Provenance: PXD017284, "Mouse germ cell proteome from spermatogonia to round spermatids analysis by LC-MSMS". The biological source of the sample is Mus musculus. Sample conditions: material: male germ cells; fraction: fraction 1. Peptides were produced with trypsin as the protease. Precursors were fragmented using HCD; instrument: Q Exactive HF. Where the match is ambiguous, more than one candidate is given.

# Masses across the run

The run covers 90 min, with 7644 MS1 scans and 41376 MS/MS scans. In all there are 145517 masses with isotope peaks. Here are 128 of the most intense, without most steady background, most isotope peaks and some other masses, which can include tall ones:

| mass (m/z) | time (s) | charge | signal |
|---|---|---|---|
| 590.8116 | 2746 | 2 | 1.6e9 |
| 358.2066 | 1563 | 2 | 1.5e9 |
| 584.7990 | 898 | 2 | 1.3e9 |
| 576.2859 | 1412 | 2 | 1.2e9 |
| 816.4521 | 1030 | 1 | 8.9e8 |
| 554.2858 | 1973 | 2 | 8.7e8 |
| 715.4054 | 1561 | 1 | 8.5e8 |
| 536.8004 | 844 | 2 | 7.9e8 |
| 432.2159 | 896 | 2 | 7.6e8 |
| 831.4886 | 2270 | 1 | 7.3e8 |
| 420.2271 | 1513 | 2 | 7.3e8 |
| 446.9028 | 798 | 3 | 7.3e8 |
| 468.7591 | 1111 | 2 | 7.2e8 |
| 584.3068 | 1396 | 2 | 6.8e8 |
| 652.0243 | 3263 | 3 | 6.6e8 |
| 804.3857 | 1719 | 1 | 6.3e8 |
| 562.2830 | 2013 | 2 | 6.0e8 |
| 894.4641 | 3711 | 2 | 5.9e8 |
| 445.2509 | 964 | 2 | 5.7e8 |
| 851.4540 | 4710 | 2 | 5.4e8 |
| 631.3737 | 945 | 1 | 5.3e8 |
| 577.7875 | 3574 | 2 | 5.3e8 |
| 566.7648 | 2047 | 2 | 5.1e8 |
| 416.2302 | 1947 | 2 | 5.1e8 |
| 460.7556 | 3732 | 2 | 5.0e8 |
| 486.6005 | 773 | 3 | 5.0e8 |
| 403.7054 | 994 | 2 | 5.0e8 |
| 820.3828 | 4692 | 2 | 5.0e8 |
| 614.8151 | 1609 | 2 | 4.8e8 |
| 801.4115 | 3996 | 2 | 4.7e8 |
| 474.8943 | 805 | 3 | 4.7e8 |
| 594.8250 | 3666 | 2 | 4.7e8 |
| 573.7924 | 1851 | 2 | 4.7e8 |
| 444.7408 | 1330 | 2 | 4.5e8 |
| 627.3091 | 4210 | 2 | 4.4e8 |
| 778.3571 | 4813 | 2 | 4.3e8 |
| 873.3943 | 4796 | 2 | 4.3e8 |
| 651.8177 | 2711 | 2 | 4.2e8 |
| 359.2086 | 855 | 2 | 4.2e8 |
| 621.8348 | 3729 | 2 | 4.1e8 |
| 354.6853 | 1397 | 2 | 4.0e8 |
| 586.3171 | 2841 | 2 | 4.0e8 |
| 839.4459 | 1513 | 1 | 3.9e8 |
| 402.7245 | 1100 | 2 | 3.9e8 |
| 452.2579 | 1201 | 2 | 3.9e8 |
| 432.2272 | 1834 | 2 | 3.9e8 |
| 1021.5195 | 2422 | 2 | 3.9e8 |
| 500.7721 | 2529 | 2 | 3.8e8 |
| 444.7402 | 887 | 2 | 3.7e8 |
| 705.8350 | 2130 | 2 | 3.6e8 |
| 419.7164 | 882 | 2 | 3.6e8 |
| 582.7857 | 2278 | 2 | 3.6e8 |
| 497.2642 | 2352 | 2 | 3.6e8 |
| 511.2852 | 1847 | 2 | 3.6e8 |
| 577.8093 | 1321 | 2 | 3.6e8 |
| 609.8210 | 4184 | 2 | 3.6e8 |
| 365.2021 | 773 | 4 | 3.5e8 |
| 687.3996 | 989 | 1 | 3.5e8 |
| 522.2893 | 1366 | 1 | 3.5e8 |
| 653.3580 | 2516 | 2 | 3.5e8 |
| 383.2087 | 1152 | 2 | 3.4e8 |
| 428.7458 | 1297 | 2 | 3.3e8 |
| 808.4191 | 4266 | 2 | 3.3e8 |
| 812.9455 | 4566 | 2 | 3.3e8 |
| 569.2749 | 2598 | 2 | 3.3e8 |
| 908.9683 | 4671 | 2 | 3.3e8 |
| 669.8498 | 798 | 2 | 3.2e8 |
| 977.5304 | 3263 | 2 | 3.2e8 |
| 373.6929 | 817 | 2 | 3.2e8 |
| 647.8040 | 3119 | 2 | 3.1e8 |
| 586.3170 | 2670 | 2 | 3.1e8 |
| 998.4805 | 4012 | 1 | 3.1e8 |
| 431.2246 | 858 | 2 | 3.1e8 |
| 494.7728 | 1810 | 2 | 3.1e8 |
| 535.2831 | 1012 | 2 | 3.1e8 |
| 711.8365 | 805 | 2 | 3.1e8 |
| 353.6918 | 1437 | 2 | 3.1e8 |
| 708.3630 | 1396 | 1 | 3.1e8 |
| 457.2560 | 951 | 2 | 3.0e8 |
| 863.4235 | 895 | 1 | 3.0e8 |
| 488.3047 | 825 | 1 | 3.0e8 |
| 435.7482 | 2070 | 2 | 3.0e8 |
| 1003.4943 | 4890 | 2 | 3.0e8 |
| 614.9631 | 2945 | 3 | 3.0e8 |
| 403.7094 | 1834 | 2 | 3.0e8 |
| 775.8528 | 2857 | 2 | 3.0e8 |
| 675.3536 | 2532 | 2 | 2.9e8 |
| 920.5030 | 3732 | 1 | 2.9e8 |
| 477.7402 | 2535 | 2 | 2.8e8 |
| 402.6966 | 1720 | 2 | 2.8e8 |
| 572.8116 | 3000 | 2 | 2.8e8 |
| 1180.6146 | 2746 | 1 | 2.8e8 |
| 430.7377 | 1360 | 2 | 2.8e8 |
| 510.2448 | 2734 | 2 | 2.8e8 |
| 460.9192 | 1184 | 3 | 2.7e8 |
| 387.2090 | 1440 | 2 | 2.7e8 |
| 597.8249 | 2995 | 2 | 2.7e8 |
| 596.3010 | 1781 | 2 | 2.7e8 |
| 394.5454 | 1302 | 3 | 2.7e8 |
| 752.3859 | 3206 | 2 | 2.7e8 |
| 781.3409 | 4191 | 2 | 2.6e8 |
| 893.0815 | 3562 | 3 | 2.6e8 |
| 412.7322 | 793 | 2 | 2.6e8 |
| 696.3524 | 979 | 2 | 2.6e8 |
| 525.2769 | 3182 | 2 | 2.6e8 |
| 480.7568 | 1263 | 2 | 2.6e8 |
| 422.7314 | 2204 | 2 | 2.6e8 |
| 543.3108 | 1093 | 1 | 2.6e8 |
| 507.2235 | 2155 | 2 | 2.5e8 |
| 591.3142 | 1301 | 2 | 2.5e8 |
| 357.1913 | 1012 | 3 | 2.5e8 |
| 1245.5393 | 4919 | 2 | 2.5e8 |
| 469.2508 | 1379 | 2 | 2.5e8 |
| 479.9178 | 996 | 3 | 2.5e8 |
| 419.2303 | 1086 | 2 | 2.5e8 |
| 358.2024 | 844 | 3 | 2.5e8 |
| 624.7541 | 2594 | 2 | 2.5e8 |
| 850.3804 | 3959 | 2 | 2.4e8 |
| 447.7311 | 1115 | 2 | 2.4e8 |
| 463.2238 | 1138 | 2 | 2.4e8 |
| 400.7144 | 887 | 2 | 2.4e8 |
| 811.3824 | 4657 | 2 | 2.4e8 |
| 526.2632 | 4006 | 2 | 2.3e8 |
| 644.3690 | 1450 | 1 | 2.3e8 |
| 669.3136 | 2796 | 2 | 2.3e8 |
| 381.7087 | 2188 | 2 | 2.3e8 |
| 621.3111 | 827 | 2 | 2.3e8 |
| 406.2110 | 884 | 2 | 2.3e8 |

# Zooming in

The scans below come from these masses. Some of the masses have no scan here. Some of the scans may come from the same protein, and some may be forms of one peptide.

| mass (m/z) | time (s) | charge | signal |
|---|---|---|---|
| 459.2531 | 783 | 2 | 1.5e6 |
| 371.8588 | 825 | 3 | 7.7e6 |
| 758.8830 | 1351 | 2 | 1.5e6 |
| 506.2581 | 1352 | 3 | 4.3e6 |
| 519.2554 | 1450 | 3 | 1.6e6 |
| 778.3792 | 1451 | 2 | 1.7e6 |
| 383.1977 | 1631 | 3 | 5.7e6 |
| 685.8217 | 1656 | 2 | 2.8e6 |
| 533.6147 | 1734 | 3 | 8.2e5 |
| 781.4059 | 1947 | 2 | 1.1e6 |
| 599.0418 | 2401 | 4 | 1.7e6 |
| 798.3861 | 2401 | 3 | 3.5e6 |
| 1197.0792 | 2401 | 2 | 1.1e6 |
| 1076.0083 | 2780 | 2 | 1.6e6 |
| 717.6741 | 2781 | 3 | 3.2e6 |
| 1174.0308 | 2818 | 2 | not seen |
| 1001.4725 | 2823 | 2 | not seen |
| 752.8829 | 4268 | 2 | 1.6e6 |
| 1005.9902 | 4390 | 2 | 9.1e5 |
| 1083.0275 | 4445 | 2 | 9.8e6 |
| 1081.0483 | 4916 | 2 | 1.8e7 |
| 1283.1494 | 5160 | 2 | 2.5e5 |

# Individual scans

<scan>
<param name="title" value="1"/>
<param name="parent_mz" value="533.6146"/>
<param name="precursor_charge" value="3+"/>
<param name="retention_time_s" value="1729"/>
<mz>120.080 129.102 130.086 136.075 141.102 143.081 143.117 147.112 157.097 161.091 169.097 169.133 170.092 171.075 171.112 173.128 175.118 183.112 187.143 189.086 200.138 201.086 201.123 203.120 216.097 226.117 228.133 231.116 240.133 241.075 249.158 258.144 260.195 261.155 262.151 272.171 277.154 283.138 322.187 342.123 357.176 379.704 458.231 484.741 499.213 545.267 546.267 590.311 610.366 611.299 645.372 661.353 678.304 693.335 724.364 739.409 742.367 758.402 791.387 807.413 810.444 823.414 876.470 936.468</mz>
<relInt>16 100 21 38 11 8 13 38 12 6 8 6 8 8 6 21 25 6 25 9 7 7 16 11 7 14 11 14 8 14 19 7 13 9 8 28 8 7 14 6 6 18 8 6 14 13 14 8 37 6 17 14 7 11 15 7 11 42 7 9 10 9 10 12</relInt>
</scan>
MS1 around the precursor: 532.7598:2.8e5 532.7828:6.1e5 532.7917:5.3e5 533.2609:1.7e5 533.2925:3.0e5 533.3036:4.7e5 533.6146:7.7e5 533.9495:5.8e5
Identified fragments:
* 147.112 = y1+ +K
* 260.195 = y2+ +I
* 590.311 = y5+ +NSE
* 661.353 = y6+ +A
* 758.402 = y7+ +P
* 379.704 = y7++
* 742.367 = b7+
* 129.102 = y1-H2O+
* 130.086 = y1-NH3+
* 724.364 = b7-H2O+
Plausible peptides:
1. DSNKPVTVPANSEIK: 0.90

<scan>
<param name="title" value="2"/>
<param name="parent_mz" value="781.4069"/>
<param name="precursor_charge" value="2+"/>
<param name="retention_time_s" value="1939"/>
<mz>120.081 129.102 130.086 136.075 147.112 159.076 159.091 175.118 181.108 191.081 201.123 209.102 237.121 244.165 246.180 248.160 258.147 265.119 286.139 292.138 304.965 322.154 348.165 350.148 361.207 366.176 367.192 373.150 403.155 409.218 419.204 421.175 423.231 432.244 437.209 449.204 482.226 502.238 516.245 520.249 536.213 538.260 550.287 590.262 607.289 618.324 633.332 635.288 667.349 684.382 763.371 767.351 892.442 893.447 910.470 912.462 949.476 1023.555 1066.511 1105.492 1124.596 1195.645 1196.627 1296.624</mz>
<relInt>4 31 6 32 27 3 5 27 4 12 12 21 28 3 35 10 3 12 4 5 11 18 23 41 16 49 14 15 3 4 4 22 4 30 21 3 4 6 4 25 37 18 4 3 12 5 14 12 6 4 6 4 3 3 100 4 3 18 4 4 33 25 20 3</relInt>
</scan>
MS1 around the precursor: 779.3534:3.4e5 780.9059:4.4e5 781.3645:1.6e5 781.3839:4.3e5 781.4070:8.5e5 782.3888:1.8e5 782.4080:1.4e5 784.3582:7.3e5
Identified fragments:
* 175.118 = y1+ +R
* 684.382 = y6+
* 910.470 = y8+ +PE
* 1023.555 = y9+ +I
* 1124.596 = y10+ +T
* 1195.645 = y11+ +A
* 366.176 = b3+ +EVH
* 437.209 = b4+ +A
* 538.260 = b5+ +T
* 667.349 = y6-NH3+
* 893.447 = y8-NH3+
* 348.165 = b3-H2O+
* 419.204 = b4-H2O+
* 520.249 = b5-H2O+
* 633.332 = b6-H2O+
* 201.123 = a2+
* 409.218 = a4+
* 159.076 = internal TG
* 181.108 = internal HA-CO
* 209.102 = internal HA
* 423.231 = internal HATI
Plausible peptides:
1. EVHATIPETGLTHR with an M+1 precursor: 0.90

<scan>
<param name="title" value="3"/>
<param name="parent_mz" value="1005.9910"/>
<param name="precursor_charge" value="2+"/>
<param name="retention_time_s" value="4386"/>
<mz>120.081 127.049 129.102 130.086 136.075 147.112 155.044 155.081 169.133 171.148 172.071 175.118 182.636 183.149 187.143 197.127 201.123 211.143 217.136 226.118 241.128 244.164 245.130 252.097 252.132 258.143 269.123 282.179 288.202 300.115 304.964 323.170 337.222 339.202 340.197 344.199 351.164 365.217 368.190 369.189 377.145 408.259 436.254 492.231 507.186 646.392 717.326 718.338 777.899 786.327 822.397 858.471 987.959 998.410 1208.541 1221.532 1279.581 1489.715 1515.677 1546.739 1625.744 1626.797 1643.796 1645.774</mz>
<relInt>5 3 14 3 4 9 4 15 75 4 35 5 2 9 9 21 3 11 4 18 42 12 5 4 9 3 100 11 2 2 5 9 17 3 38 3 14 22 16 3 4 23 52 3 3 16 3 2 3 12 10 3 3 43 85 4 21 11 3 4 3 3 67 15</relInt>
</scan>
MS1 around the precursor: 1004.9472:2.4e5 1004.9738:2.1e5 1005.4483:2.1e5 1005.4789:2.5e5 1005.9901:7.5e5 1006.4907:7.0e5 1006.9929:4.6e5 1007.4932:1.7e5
Identified fragments:
* 147.112 = y1+ +K
* 492.231 = y4+ +SEE
* 786.327 = y6+ +YM
* 998.410 = y8+ +PD
* 1208.541 = y10+ +PL
* 1279.581 = y11+ +A
* 1489.715 = y13+ +PL
* 1546.739 = y14+ +G
* 1643.796 = y15+ +P
* 822.397 = y15++
* 172.071 = b2+ +GN
* 269.123 = b3+ +P
* 368.190 = b4+ +V
* 129.102 = y1-H2O+
* 130.086 = y1-NH3+
* 258.143 = y2-H2O+
* 155.044 = b2-NH3+
* 252.097 = b3-NH3+
* 351.164 = b4-NH3+
* 241.128 = a3+
* 340.197 = a4+
* 155.081 = internal PG
* 169.133 = internal PV-CO
* 183.149 = internal PL-CO
* 197.127 = internal PV
* 211.143 = internal PL
* 252.132 = internal PGP
* 282.179 = internal PLA
* 339.202 = internal GPLA
* 365.217 = internal PGPL
* 436.254 = internal PGPLA
* 507.186 = internal PDYM
* 717.326 = internal PLPDYM
* 136.075 = imm(Y)
Plausible peptides:
1. GNPVPGPLAPLPDYMSEEK: 0.99

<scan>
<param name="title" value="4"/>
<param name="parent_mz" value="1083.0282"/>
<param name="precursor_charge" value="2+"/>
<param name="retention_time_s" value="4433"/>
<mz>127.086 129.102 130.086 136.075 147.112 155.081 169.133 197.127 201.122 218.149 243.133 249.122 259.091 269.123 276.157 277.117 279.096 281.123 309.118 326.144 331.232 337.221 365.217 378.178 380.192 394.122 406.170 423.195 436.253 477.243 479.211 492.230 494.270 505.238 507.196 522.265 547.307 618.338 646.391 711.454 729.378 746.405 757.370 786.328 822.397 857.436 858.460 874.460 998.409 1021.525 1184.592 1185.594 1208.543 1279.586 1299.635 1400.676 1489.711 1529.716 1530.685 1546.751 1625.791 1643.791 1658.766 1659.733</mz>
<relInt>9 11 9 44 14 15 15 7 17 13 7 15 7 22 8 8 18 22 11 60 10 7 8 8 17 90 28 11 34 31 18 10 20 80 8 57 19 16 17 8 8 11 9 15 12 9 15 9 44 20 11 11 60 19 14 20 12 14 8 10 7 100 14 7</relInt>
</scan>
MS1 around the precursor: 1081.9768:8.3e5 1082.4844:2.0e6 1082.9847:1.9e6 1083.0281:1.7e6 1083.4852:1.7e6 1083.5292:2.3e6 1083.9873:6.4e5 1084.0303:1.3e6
Relative to scan 3, this peptide measures about 154.07 Da heavier. Shared peaks include that scan's y6+, y8+, y10+, y11+, y13+, y14+, y15+ and y15++. Moved by the same mass: scan 3's b2+ to 326.144 (b4+ here), b3+ to 423.195 (b5+ here), b4+ to 522.265 (b6+ here).
Identified fragments:
* 147.112 = y1+ +K
* 276.157 = y2+ +E
* 492.230 = y4+ +SE
* 786.328 = y6+ +YM
* 998.409 = y8+ +PD
* 1208.543 = y10+ +PL
* 1279.586 = y11+ +A
* 1489.711 = y13+ +PL
* 1546.751 = y14+ +G
* 1643.791 = y15+ +P
* 822.397 = y15++
* 155.081 = b2+ +GP
* 326.144 = b4+ +GN
* 423.195 = b5+ +P
* 522.265 = b6+ +V
* 129.102 = y1-H2O+
* 130.086 = y1-NH3+
* 1529.716 = y14-NH3+
* 1625.791 = y15-H2O+
* 309.118 = b4-NH3+
* 406.170 = b5-NH3+
* 505.238 = b6-NH3+
* 127.086 = a2+
* 494.270 = a6+
* 169.133 = internal PV-CO
* 197.127 = internal PV
* 259.091 = internal EE
* 269.123 = internal PGN
* 279.096 = internal DY
* 365.217 = internal PGPL
* 436.253 = internal PGPLA
* 136.075 = imm(Y)
Plausible peptides:
1. GPGNPVPGPLAPLPDYMSEEK: 0.99

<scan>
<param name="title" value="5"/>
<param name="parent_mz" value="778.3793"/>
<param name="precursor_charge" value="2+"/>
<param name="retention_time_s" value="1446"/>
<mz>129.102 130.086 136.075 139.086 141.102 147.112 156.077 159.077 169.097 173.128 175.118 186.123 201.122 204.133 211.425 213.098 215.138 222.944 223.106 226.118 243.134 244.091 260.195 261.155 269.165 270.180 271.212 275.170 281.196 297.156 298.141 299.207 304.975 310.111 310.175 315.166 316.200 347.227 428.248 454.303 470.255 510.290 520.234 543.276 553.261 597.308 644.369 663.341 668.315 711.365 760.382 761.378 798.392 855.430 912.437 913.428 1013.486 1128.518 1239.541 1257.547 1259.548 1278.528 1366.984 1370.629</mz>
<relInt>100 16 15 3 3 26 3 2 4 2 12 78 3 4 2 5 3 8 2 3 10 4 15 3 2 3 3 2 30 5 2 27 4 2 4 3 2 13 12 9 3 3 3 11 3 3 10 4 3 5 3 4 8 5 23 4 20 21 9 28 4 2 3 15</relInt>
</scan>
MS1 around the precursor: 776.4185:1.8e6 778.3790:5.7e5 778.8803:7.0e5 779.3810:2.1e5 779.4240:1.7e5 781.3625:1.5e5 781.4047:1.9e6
Identified fragments:
* 147.112 = y1+ +K
* 260.195 = y2+ +I
* 347.227 = y3+ +S
* 510.290 = y4+ +Y
* 711.365 = y7+ +GGS
* 798.392 = y8+ +S
* 912.437 = y10+ +GG
* 1013.486 = y11+ +T
* 1128.518 = y12+ +D
* 1257.547 = y13+ +E
* 1370.629 = y14+ +I
* 186.123 = b2+ +GK
* 299.207 = b3+ +I
* 428.248 = b4+ +E
* 543.276 = b5+ +D
* 129.102 = y1-H2O+
* 130.086 = y1-NH3+
* 1239.541 = y13-H2O+
* 169.097 = b2-NH3+
* 281.196 = b3-H2O+
* 271.212 = a3+
* 159.077 = internal TG
* 173.128 = internal SI-CO
* 201.122 = internal SI
* 215.138 = internal IE-CO
* 243.134 = internal IE
* 136.075 = imm(Y)
Plausible peptides:
1. GKIEDTGGSGGSYSIK: 0.99

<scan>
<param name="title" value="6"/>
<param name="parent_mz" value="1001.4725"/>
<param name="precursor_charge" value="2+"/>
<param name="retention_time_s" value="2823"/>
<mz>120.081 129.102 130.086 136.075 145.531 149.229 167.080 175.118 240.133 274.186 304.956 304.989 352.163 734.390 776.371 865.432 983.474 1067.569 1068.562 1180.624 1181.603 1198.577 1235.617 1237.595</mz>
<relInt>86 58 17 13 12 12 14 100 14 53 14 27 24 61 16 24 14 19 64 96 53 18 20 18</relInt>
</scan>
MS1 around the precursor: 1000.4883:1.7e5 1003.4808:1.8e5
Identified fragments:
* 175.118 = y1+ +R
* 274.186 = y2+ +V
* 734.390 = y6+
* 865.432 = y7+ +M
* 1237.595 = y10+ +KED
* 352.163 = b3+ +FGF
* 120.081 = imm(F)
Plausible peptides:
1. FGFVDAQKEDMPPEHVR: 0.90

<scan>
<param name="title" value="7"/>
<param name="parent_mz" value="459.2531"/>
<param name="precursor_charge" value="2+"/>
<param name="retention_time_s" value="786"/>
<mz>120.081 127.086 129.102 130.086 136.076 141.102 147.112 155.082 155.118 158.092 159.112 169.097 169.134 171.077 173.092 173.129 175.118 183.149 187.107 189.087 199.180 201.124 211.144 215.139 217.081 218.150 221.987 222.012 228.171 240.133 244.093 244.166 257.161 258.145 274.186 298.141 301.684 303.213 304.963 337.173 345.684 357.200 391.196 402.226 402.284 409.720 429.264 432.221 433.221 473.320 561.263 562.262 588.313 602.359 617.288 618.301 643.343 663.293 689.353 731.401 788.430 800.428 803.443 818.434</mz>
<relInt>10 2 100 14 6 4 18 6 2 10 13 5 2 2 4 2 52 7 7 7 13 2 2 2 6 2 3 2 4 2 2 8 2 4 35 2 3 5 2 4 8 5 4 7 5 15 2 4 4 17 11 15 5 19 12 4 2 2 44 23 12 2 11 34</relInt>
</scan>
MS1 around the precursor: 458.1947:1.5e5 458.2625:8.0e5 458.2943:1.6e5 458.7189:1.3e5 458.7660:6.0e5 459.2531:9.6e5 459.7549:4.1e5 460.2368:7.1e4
Identified fragments:
* 175.118 = y1+ +R
* 303.213 = y2+ +K
* 402.284 = y3+ +V
* 473.320 = y4+ +A
* 602.359 = y5+ +E
* 301.684 = y5++
* 731.401 = y6+ +E
* 818.434 = y7+ +S
* 409.720 = y7++
* 187.107 = b2+ +VS
* 158.092 = y1-NH3+
* 357.200 = y6-H2O++
* 800.428 = y7-H2O+
* 169.097 = b2-H2O+
* 298.141 = b3-H2O+
* 159.112 = a2+
Plausible peptides:
1. VSEEAVKR: 0.99

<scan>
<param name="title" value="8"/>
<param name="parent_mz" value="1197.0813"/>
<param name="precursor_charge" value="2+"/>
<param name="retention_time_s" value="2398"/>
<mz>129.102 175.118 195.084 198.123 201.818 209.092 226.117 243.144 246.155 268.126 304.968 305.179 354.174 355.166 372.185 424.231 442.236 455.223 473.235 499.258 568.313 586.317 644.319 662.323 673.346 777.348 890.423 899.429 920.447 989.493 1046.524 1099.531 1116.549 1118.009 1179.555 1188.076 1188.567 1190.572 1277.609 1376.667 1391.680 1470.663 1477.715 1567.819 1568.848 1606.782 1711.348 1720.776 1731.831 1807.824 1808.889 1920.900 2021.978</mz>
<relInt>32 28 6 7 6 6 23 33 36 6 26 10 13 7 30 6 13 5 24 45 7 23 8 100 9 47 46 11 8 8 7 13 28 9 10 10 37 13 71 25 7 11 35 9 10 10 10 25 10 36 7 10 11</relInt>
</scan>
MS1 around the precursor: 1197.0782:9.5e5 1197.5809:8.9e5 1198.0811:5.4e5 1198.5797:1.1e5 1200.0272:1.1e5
Identified fragments:
* 305.179 = y3+ +ASK
* 442.236 = y4+ +H
* 499.258 = y5+ +G
* 662.323 = y6+ +Y
* 777.348 = y7+ +D
* 890.423 = y8+ +I
* 989.493 = y9+ +V
* 1190.572 = y11+ +SN
* 1277.609 = y12+ +S
* 1376.667 = y13+ +V
* 1477.715 = y14+ +T
* 1606.782 = y15+ +E
* 1720.776 = y16+ +N
* 1807.824 = y17+ +S
* 1920.900 = y18+ +L
* 2021.978 = y19+ +T
* 243.144 = b2+ +NK
* 372.185 = b3+ +E
* 473.235 = b4+ +T
* 586.317 = b5+ +L
* 673.346 = b6+ +S
* 1116.549 = b10+
* 1731.831 = b16+
* 129.102 = y1-H2O+
* 424.231 = y4-H2O+
* 644.319 = y6-H2O+
* 226.117 = b2-NH3+
* 354.174 = b3-H2O+
* 355.166 = b3-NH3+
* 455.223 = b4-H2O+
* 568.313 = b5-H2O+
* 1099.531 = b10-NH3+
* 1188.076 = p-H2O++
* 1188.567 = p-NH3++
* 195.084 = internal GH
Plausible peptides:
1. NKETLSNETVSSNVIDYGHASK: 0.99

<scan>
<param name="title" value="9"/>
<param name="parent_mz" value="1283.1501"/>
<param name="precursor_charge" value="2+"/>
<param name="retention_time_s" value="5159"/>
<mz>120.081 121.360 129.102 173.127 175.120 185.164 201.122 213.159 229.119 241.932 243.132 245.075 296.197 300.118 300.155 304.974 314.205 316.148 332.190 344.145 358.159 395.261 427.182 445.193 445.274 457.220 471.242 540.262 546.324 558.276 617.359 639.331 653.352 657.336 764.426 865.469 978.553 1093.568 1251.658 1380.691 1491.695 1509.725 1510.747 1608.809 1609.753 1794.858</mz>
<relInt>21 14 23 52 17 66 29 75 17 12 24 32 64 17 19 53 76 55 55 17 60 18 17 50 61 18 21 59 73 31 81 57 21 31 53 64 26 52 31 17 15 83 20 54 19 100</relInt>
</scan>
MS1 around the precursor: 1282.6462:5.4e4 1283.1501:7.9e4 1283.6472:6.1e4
Identified fragments:
* 332.190 = y3+ +NAK
* 445.274 = y4+ +L
* 546.324 = y5+ +T
* 617.359 = y6+ +A
* 764.426 = y7+ +F
* 865.469 = y8+ +T
* 978.553 = y9+ +I
* 1093.568 = y10+ +D
* 1251.658 = y12+ +SA
* 1380.691 = y13+ +E
* 1509.725 = y14+ +E
* 1608.809 = y15+ +V
* 1794.858 = y17+ +GE
* 213.159 = b2+ +LV
* 314.205 = b3+ +T
* 657.336 = b6+ +VDE
* 129.102 = y1-H2O+
* 201.122 = y2-NH3+
* 1491.695 = y14-H2O+
* 296.197 = b3-H2O+
* 395.261 = b4-H2O+
* 639.331 = b6-H2O+
* 185.164 = a2+
* 243.132 = internal EI
* 245.075 = internal DE
* 300.155 = internal EIG
* 316.148 = internal TVD
* 344.145 = internal VDE
* 358.159 = internal DEI
* 445.193 = internal TVDE
* 120.081 = imm(F)
Plausible peptides:
1. LVTVDEIGEVEESADITFATLNAK with an M+1 precursor: 0.99

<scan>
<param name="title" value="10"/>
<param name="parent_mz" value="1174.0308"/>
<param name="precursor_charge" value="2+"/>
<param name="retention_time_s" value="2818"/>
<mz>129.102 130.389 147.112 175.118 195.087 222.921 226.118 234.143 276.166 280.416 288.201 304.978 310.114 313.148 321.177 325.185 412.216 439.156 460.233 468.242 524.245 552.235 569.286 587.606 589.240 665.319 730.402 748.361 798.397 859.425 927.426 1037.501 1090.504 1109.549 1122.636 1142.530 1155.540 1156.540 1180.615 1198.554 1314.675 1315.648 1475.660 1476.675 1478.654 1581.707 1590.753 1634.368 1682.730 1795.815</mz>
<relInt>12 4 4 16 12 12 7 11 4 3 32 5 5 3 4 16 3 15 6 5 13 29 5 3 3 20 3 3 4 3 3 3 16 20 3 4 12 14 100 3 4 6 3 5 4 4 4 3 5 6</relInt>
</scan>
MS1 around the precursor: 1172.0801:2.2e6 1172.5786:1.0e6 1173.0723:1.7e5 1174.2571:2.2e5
Identified fragments:
* 147.112 = y1+ +K
* 234.143 = y2+ +S
* 321.177 = y3+ +S
* 468.242 = y4+ +F
* 569.286 = y5+ +T
* 798.397 = y7+ +TQ
* 927.426 = y8+ +E
* 1090.504 = y9+ +Y
* 1581.707 = y14+
* 1682.730 = y15+ +T
* 1795.815 = y16+ +I
* 195.087 = b2+ +HG
* 310.114 = b3+ +D
* 439.156 = b4+ +E
* 552.235 = b5+ +I
* 665.319 = b6+ +I
* 1142.530 = b11+
* 129.102 = y1-H2O+
* 748.361 = b7-H2O+
* 1037.501 = b10-H2O+
* 524.245 = a5+
Plausible peptides:
1. HGDEIITSTTSN[Deamidated]YETQTFSSK: 0.98

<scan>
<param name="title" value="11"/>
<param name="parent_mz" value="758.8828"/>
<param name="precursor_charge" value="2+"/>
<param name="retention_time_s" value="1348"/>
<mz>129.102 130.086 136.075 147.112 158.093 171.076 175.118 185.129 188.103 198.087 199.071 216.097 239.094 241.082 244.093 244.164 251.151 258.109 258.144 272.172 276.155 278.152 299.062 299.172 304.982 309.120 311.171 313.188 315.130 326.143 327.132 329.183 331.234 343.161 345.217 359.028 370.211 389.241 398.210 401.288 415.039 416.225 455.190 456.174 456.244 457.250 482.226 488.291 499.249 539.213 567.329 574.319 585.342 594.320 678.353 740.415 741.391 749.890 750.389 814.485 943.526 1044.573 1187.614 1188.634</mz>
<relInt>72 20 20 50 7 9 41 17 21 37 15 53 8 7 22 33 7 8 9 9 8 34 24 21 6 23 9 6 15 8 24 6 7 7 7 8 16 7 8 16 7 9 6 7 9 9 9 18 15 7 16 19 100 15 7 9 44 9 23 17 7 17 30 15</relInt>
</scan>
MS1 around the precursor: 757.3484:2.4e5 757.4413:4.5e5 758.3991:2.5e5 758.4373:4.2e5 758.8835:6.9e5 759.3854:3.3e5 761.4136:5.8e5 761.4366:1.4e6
Identified fragments:
* 147.112 = y1+ +K
* 278.152 = y2+ +M
* 488.291 = y4+ +PI
* 585.342 = y5+ +P
* 814.485 = y7+ +TK
* 943.526 = y8+ +E
* 1044.573 = y9+ +T
* 216.097 = b2+ +QS
* 129.102 = y1-H2O+
* 130.086 = y1-NH3+
* 198.087 = b2-H2O+
* 199.071 = b2-NH3+
* 326.143 = b3-H2O+
* 327.132 = b3-NH3+
* 455.190 = b4-H2O+
* 456.174 = b4-NH3+
* 188.103 = a2+
* 749.890 = p-H2O++
* 258.109 = internal QE
* 456.244 = internal ETKP
Plausible peptides:
1. QSQETETKPPIMK: 0.99

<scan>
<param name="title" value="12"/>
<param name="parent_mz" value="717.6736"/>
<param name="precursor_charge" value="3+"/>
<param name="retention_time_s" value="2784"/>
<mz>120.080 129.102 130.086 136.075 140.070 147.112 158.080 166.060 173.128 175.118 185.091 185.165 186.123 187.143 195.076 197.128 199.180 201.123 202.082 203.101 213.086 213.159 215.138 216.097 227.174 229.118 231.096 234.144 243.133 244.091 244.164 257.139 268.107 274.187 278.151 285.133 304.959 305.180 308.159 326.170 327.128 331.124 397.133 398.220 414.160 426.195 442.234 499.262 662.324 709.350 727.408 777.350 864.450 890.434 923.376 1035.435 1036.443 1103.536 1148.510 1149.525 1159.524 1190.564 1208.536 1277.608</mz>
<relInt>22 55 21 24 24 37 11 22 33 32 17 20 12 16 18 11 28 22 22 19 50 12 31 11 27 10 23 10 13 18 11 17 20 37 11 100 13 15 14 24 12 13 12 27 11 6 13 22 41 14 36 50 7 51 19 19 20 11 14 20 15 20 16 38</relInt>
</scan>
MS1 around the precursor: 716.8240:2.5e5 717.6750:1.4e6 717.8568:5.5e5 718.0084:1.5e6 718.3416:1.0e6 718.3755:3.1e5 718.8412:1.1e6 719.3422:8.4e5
Relative to scan 8, the neutral mass is about 242.15 Da lighter. The peaks in common include that scan's y3+, y4+, y5+, y6+, y7+, y8+, y11+ and y12+.
Identified fragments:
* 147.112 = y1+ +K
* 234.144 = y2+ +S
* 305.180 = y3+ +A
* 442.234 = y4+ +H
* 499.262 = y5+ +G
* 662.324 = y6+ +Y
* 777.350 = y7+ +D
* 890.434 = y8+ +I
* 1103.536 = y10+ +NV
* 1190.564 = y11+ +S
* 1277.608 = y12+ +S
* 231.096 = b2+ +ET
* 129.102 = y1-H2O+
* 130.086 = y1-NH3+
* 213.086 = b2-H2O+
* 326.170 = b3-H2O+
* 203.101 = a2+
* 331.124 = internal SNE
* 136.075 = imm(Y)
Plausible peptides:
1. ETLSNETVSSNVIDYGHASK: 0.99

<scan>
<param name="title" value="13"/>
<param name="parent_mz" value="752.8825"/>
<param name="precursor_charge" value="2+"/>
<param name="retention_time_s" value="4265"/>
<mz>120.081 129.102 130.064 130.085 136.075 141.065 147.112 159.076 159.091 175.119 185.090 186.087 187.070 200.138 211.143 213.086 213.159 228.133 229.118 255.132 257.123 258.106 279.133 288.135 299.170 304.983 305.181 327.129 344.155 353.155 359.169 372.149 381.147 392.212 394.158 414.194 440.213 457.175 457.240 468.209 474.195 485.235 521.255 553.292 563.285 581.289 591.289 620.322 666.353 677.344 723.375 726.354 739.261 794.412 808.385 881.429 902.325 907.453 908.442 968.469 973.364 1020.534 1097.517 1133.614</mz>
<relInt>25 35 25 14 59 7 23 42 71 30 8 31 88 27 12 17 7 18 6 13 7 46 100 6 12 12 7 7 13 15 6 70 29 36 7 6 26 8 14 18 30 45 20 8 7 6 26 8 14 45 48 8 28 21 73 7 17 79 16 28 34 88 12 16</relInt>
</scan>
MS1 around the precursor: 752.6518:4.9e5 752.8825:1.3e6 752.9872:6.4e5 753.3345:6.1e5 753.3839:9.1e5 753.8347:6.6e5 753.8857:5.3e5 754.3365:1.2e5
Identified fragments:
* 147.112 = y1+ +K
* 305.181 = y3+ +SA
* 392.212 = y4+ +S
* 521.255 = y5+ +E
* 620.322 = y6+ +V
* 677.344 = y7+ +G
* 808.385 = y8+ +M
* 907.453 = y9+ +V
* 1020.534 = y10+ +L
* 1133.614 = y11+ +I
* 187.070 = b2+ +DA
* 258.106 = b3+ +A
* 372.149 = b4+ +N
* 485.235 = b5+ +I
* 129.102 = y1-H2O+
* 130.085 = y1-NH3+
* 200.138 = y2-H2O+
* 468.209 = b5-NH3+
* 581.289 = b6-NH3+
* 159.076 = a2+
* 344.155 = a4+
* 457.240 = a5+
* 186.087 = internal AN
* 213.159 = internal LV
* 228.133 = internal NI
* 229.118 = internal VE
* 257.123 = internal AAN
* 288.135 = internal VMG
* 299.170 = internal ANI
Plausible peptides:
1. DAANILVMGVESSAK: 0.99

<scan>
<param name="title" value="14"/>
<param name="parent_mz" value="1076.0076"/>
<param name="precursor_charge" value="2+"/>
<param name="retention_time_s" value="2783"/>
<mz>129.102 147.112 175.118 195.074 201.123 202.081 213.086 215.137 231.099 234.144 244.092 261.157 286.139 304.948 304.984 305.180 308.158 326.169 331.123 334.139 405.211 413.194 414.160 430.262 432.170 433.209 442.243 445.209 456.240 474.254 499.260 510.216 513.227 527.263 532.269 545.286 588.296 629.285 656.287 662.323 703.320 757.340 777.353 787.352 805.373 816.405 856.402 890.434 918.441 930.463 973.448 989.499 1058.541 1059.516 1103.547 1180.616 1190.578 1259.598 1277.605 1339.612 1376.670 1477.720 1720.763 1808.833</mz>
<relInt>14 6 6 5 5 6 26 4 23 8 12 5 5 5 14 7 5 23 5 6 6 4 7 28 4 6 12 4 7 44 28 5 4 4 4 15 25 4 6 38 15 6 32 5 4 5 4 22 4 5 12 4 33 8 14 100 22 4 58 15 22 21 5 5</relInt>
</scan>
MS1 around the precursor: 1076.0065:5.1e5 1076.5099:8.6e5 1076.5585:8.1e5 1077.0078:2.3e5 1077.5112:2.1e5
Same neutral mass as scan 12, in a different charge state and at about the same time. Recurring here: that scan's y4+, y5+, y6+, y7+, y8+, y10+, y11+ and y12+.
Identified fragments:
* 147.112 = y1+ +K
* 234.144 = y2+ +S
* 305.180 = y3+ +A
* 442.243 = y4+ +H
* 499.260 = y5+ +G
* 662.323 = y6+ +Y
* 777.353 = y7+ +D
* 890.434 = y8+ +I
* 989.499 = y9+ +V
* 1103.547 = y10+ +N
* 1190.578 = y11+ +S
* 1277.605 = y12+ +S
* 1376.670 = y13+ +V
* 1477.720 = y14+ +T
* 231.099 = b2+ +ET
* 129.102 = y1-H2O+
* 1259.598 = y12-H2O+
* 213.086 = b2-H2O+
* 326.169 = b3-H2O+
* 656.287 = b6-H2O+
* 757.340 = b7-H2O+
* 856.402 = b8-H2O+
* 201.123 = internal LS
* 202.081 = internal SN
* 215.137 = internal TL
* 244.092 = internal NE
* 331.123 = internal SNE
* 432.170 = internal SNET
Plausible peptides:
1. ETLSNETVSSNVIDYGHASK: 0.99

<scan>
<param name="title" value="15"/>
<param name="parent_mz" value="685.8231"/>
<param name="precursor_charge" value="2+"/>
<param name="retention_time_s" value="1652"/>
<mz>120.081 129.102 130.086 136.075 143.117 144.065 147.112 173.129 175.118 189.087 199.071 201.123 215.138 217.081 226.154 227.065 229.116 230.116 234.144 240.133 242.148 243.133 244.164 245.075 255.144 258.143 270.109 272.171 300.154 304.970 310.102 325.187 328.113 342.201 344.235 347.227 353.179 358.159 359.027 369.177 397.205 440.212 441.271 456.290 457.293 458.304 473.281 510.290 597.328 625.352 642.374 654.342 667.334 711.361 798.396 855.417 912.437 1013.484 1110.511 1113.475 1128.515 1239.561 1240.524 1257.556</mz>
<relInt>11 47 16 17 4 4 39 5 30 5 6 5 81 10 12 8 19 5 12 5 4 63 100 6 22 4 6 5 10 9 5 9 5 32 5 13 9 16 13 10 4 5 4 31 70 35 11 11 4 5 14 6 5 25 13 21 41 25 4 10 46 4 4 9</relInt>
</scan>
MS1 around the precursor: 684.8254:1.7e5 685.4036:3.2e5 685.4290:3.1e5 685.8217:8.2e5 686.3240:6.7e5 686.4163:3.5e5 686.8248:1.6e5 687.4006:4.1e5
Compared with scan 5, the neutral mass is about 185.11 Da lighter. Shared peaks include that scan's y3+, y4+, y7+, y8+, y10+, y11+, y12+ and y13+. Moved by the same mass: that scan's b4+ to 243.133 (b2+ here), b5+ to 358.159 (b3+ here).
Identified fragments:
* 147.112 = y1+ +K
* 347.227 = y3+ +SI
* 510.290 = y4+ +Y
* 654.342 = y6+ +GS
* 711.361 = y7+ +G
* 798.396 = y8+ +S
* 855.417 = y9+ +G
* 912.437 = y10+ +G
* 1013.484 = y11+ +T
* 1128.515 = y12+ +D
* 1257.556 = y13+ +E
* 243.133 = b2+ +IE
* 358.159 = b3+ +D
* 129.102 = y1-H2O+
* 130.086 = y1-NH3+
* 1110.511 = y12-H2O+
* 1240.524 = y13-NH3+
* 215.138 = a2+
* 173.129 = internal SI-CO
* 189.087 = internal DT-CO
* 199.071 = internal DT-H2O
* 201.123 = internal SI
* 217.081 = internal DT
* 227.065 = internal ED-H2O
* 245.075 = internal ED
* 136.075 = imm(Y)
Plausible peptides:
1. IEDTGGSGGSYSIK: 0.99

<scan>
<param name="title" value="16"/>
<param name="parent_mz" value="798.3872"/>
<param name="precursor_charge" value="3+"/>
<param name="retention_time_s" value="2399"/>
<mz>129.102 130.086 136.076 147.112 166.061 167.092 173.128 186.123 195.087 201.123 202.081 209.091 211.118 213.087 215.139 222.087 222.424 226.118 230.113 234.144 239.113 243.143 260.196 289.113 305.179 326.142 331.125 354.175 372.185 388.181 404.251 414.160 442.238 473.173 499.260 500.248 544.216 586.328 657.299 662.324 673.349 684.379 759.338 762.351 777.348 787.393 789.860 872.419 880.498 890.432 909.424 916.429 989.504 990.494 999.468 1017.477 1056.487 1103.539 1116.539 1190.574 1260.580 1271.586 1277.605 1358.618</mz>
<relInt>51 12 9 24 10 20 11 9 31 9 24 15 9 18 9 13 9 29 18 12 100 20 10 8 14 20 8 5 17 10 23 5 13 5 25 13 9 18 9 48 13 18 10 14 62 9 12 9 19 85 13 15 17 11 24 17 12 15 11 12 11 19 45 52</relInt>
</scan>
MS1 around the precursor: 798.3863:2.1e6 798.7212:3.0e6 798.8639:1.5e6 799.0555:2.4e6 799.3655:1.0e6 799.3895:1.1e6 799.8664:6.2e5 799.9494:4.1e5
The same neutral mass as scan 8, in a different charge state and at about the same time. Shared peaks include that scan's y4+, y5+, y6+, y7+, y8+, y9+, y11+ and y12+.
Identified fragments:
* 147.112 = y1+ +K
* 234.144 = y2+ +S
* 305.179 = y3+ +A
* 442.238 = y4+ +H
* 499.260 = y5+ +G
* 662.324 = y6+ +Y
* 777.348 = y7+ +D
* 890.432 = y8+ +I
* 989.504 = y9+ +V
* 1103.539 = y10+ +N
* 1190.574 = y11+ +S
* 1277.605 = y12+ +S
* 243.143 = b2+ +NK
* 372.185 = b3+ +E
* 673.349 = b6+ +TLS
* 787.393 = b7+ +N
* 916.429 = b8+ +E
* 1017.477 = b9+ +T
* 1116.539 = b10+ +V
* 129.102 = y1-H2O+
* 130.086 = y1-NH3+
* 759.338 = y7-H2O+
* 872.419 = y8-H2O+
* 1260.580 = y12-NH3+
* 226.118 = b2-NH3+
* 354.175 = b3-H2O+
* 999.468 = b9-H2O+
* 167.092 = internal GH-CO
* 173.128 = internal LS-CO
* 195.087 = internal GH
* 201.123 = internal LS
* 202.081 = internal SN
* 215.139 = internal TL
* 289.113 = internal SSN
* 331.125 = internal SNE
* 388.181 = internal VSSN
* 473.173 = internal DYGH
* 136.076 = imm(Y)
Plausible peptides:
1. NKETLSNETVSSNVIDYGHASK: 0.99

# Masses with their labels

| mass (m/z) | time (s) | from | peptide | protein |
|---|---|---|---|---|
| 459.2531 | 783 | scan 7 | VSEEAVKR | Ppm1b |
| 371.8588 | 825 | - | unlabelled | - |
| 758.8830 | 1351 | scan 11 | QSQETETKPPIMK | Znf638 |
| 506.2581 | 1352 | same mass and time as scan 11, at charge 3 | QSQETETKPPIMK | Znf638 |
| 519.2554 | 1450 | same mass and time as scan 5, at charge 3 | GKIEDTGGSGGSYSIK | Becn1 |
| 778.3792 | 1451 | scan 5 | GKIEDTGGSGGSYSIK | Becn1 |
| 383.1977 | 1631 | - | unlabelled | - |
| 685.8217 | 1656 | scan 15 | IEDTGGSGGSYSIK | Becn1 |
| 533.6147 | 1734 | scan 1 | DSNKPVTVPANSEIK | Znf638 |
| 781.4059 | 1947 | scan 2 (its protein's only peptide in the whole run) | EVHATIPETGLTHR with an M+1 precursor | Nrde2 (rests on one peptide) |
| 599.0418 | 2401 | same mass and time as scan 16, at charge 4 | NKETLSNETVSSNVIDYGHASK | Znf638 |
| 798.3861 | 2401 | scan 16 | NKETLSNETVSSNVIDYGHASK | Znf638 |
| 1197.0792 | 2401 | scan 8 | NKETLSNETVSSNVIDYGHASK | Znf638 |
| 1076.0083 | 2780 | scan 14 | ETLSNETVSSNVIDYGHASK | Znf638 |
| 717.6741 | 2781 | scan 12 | ETLSNETVSSNVIDYGHASK | Znf638 |
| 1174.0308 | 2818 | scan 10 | HGDEIITSTTSN[Deamidated]YETQTFSSK | Prpf8 |
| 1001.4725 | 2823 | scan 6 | FGFVDAQKEDMPPEHVR | Prpf8 |
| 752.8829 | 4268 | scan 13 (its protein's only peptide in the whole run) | DAANILVMGVESSAK | Rmnd1 (rests on one peptide) |
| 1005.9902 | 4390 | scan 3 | GNPVPGPLAPLPDYMSEEK | Prpf8 |
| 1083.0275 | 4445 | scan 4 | GPGNPVPGPLAPLPDYMSEEK | Prpf8 |
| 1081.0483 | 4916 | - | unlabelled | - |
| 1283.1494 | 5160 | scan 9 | LVTVDEIGEVEESADITFATLNAK with an M+1 precursor | Znf638 |

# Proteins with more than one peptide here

- Scans 1, 8, 9, 11, 12, 14 and 16: 5 peptides of Zinc finger protein 638 (Znf638, Q61464). These scans cover residues 195-216, 852-866, 1486-1498 and 1673-1696 of its 1960 residues.
- Scans 3, 4, 6 and 10: 4 peptides of Pre-mRNA-processing-splicing factor 8 (Prpf8, Q99PV0). These scans cover residues 9-29, 51-67 and 2050-2070 of its 2335 residues.
- Scans 5 and 15: 2 peptides of Beclin-1 (Becn1, O88597). These scans cover residues 399-414 of its 448 residues.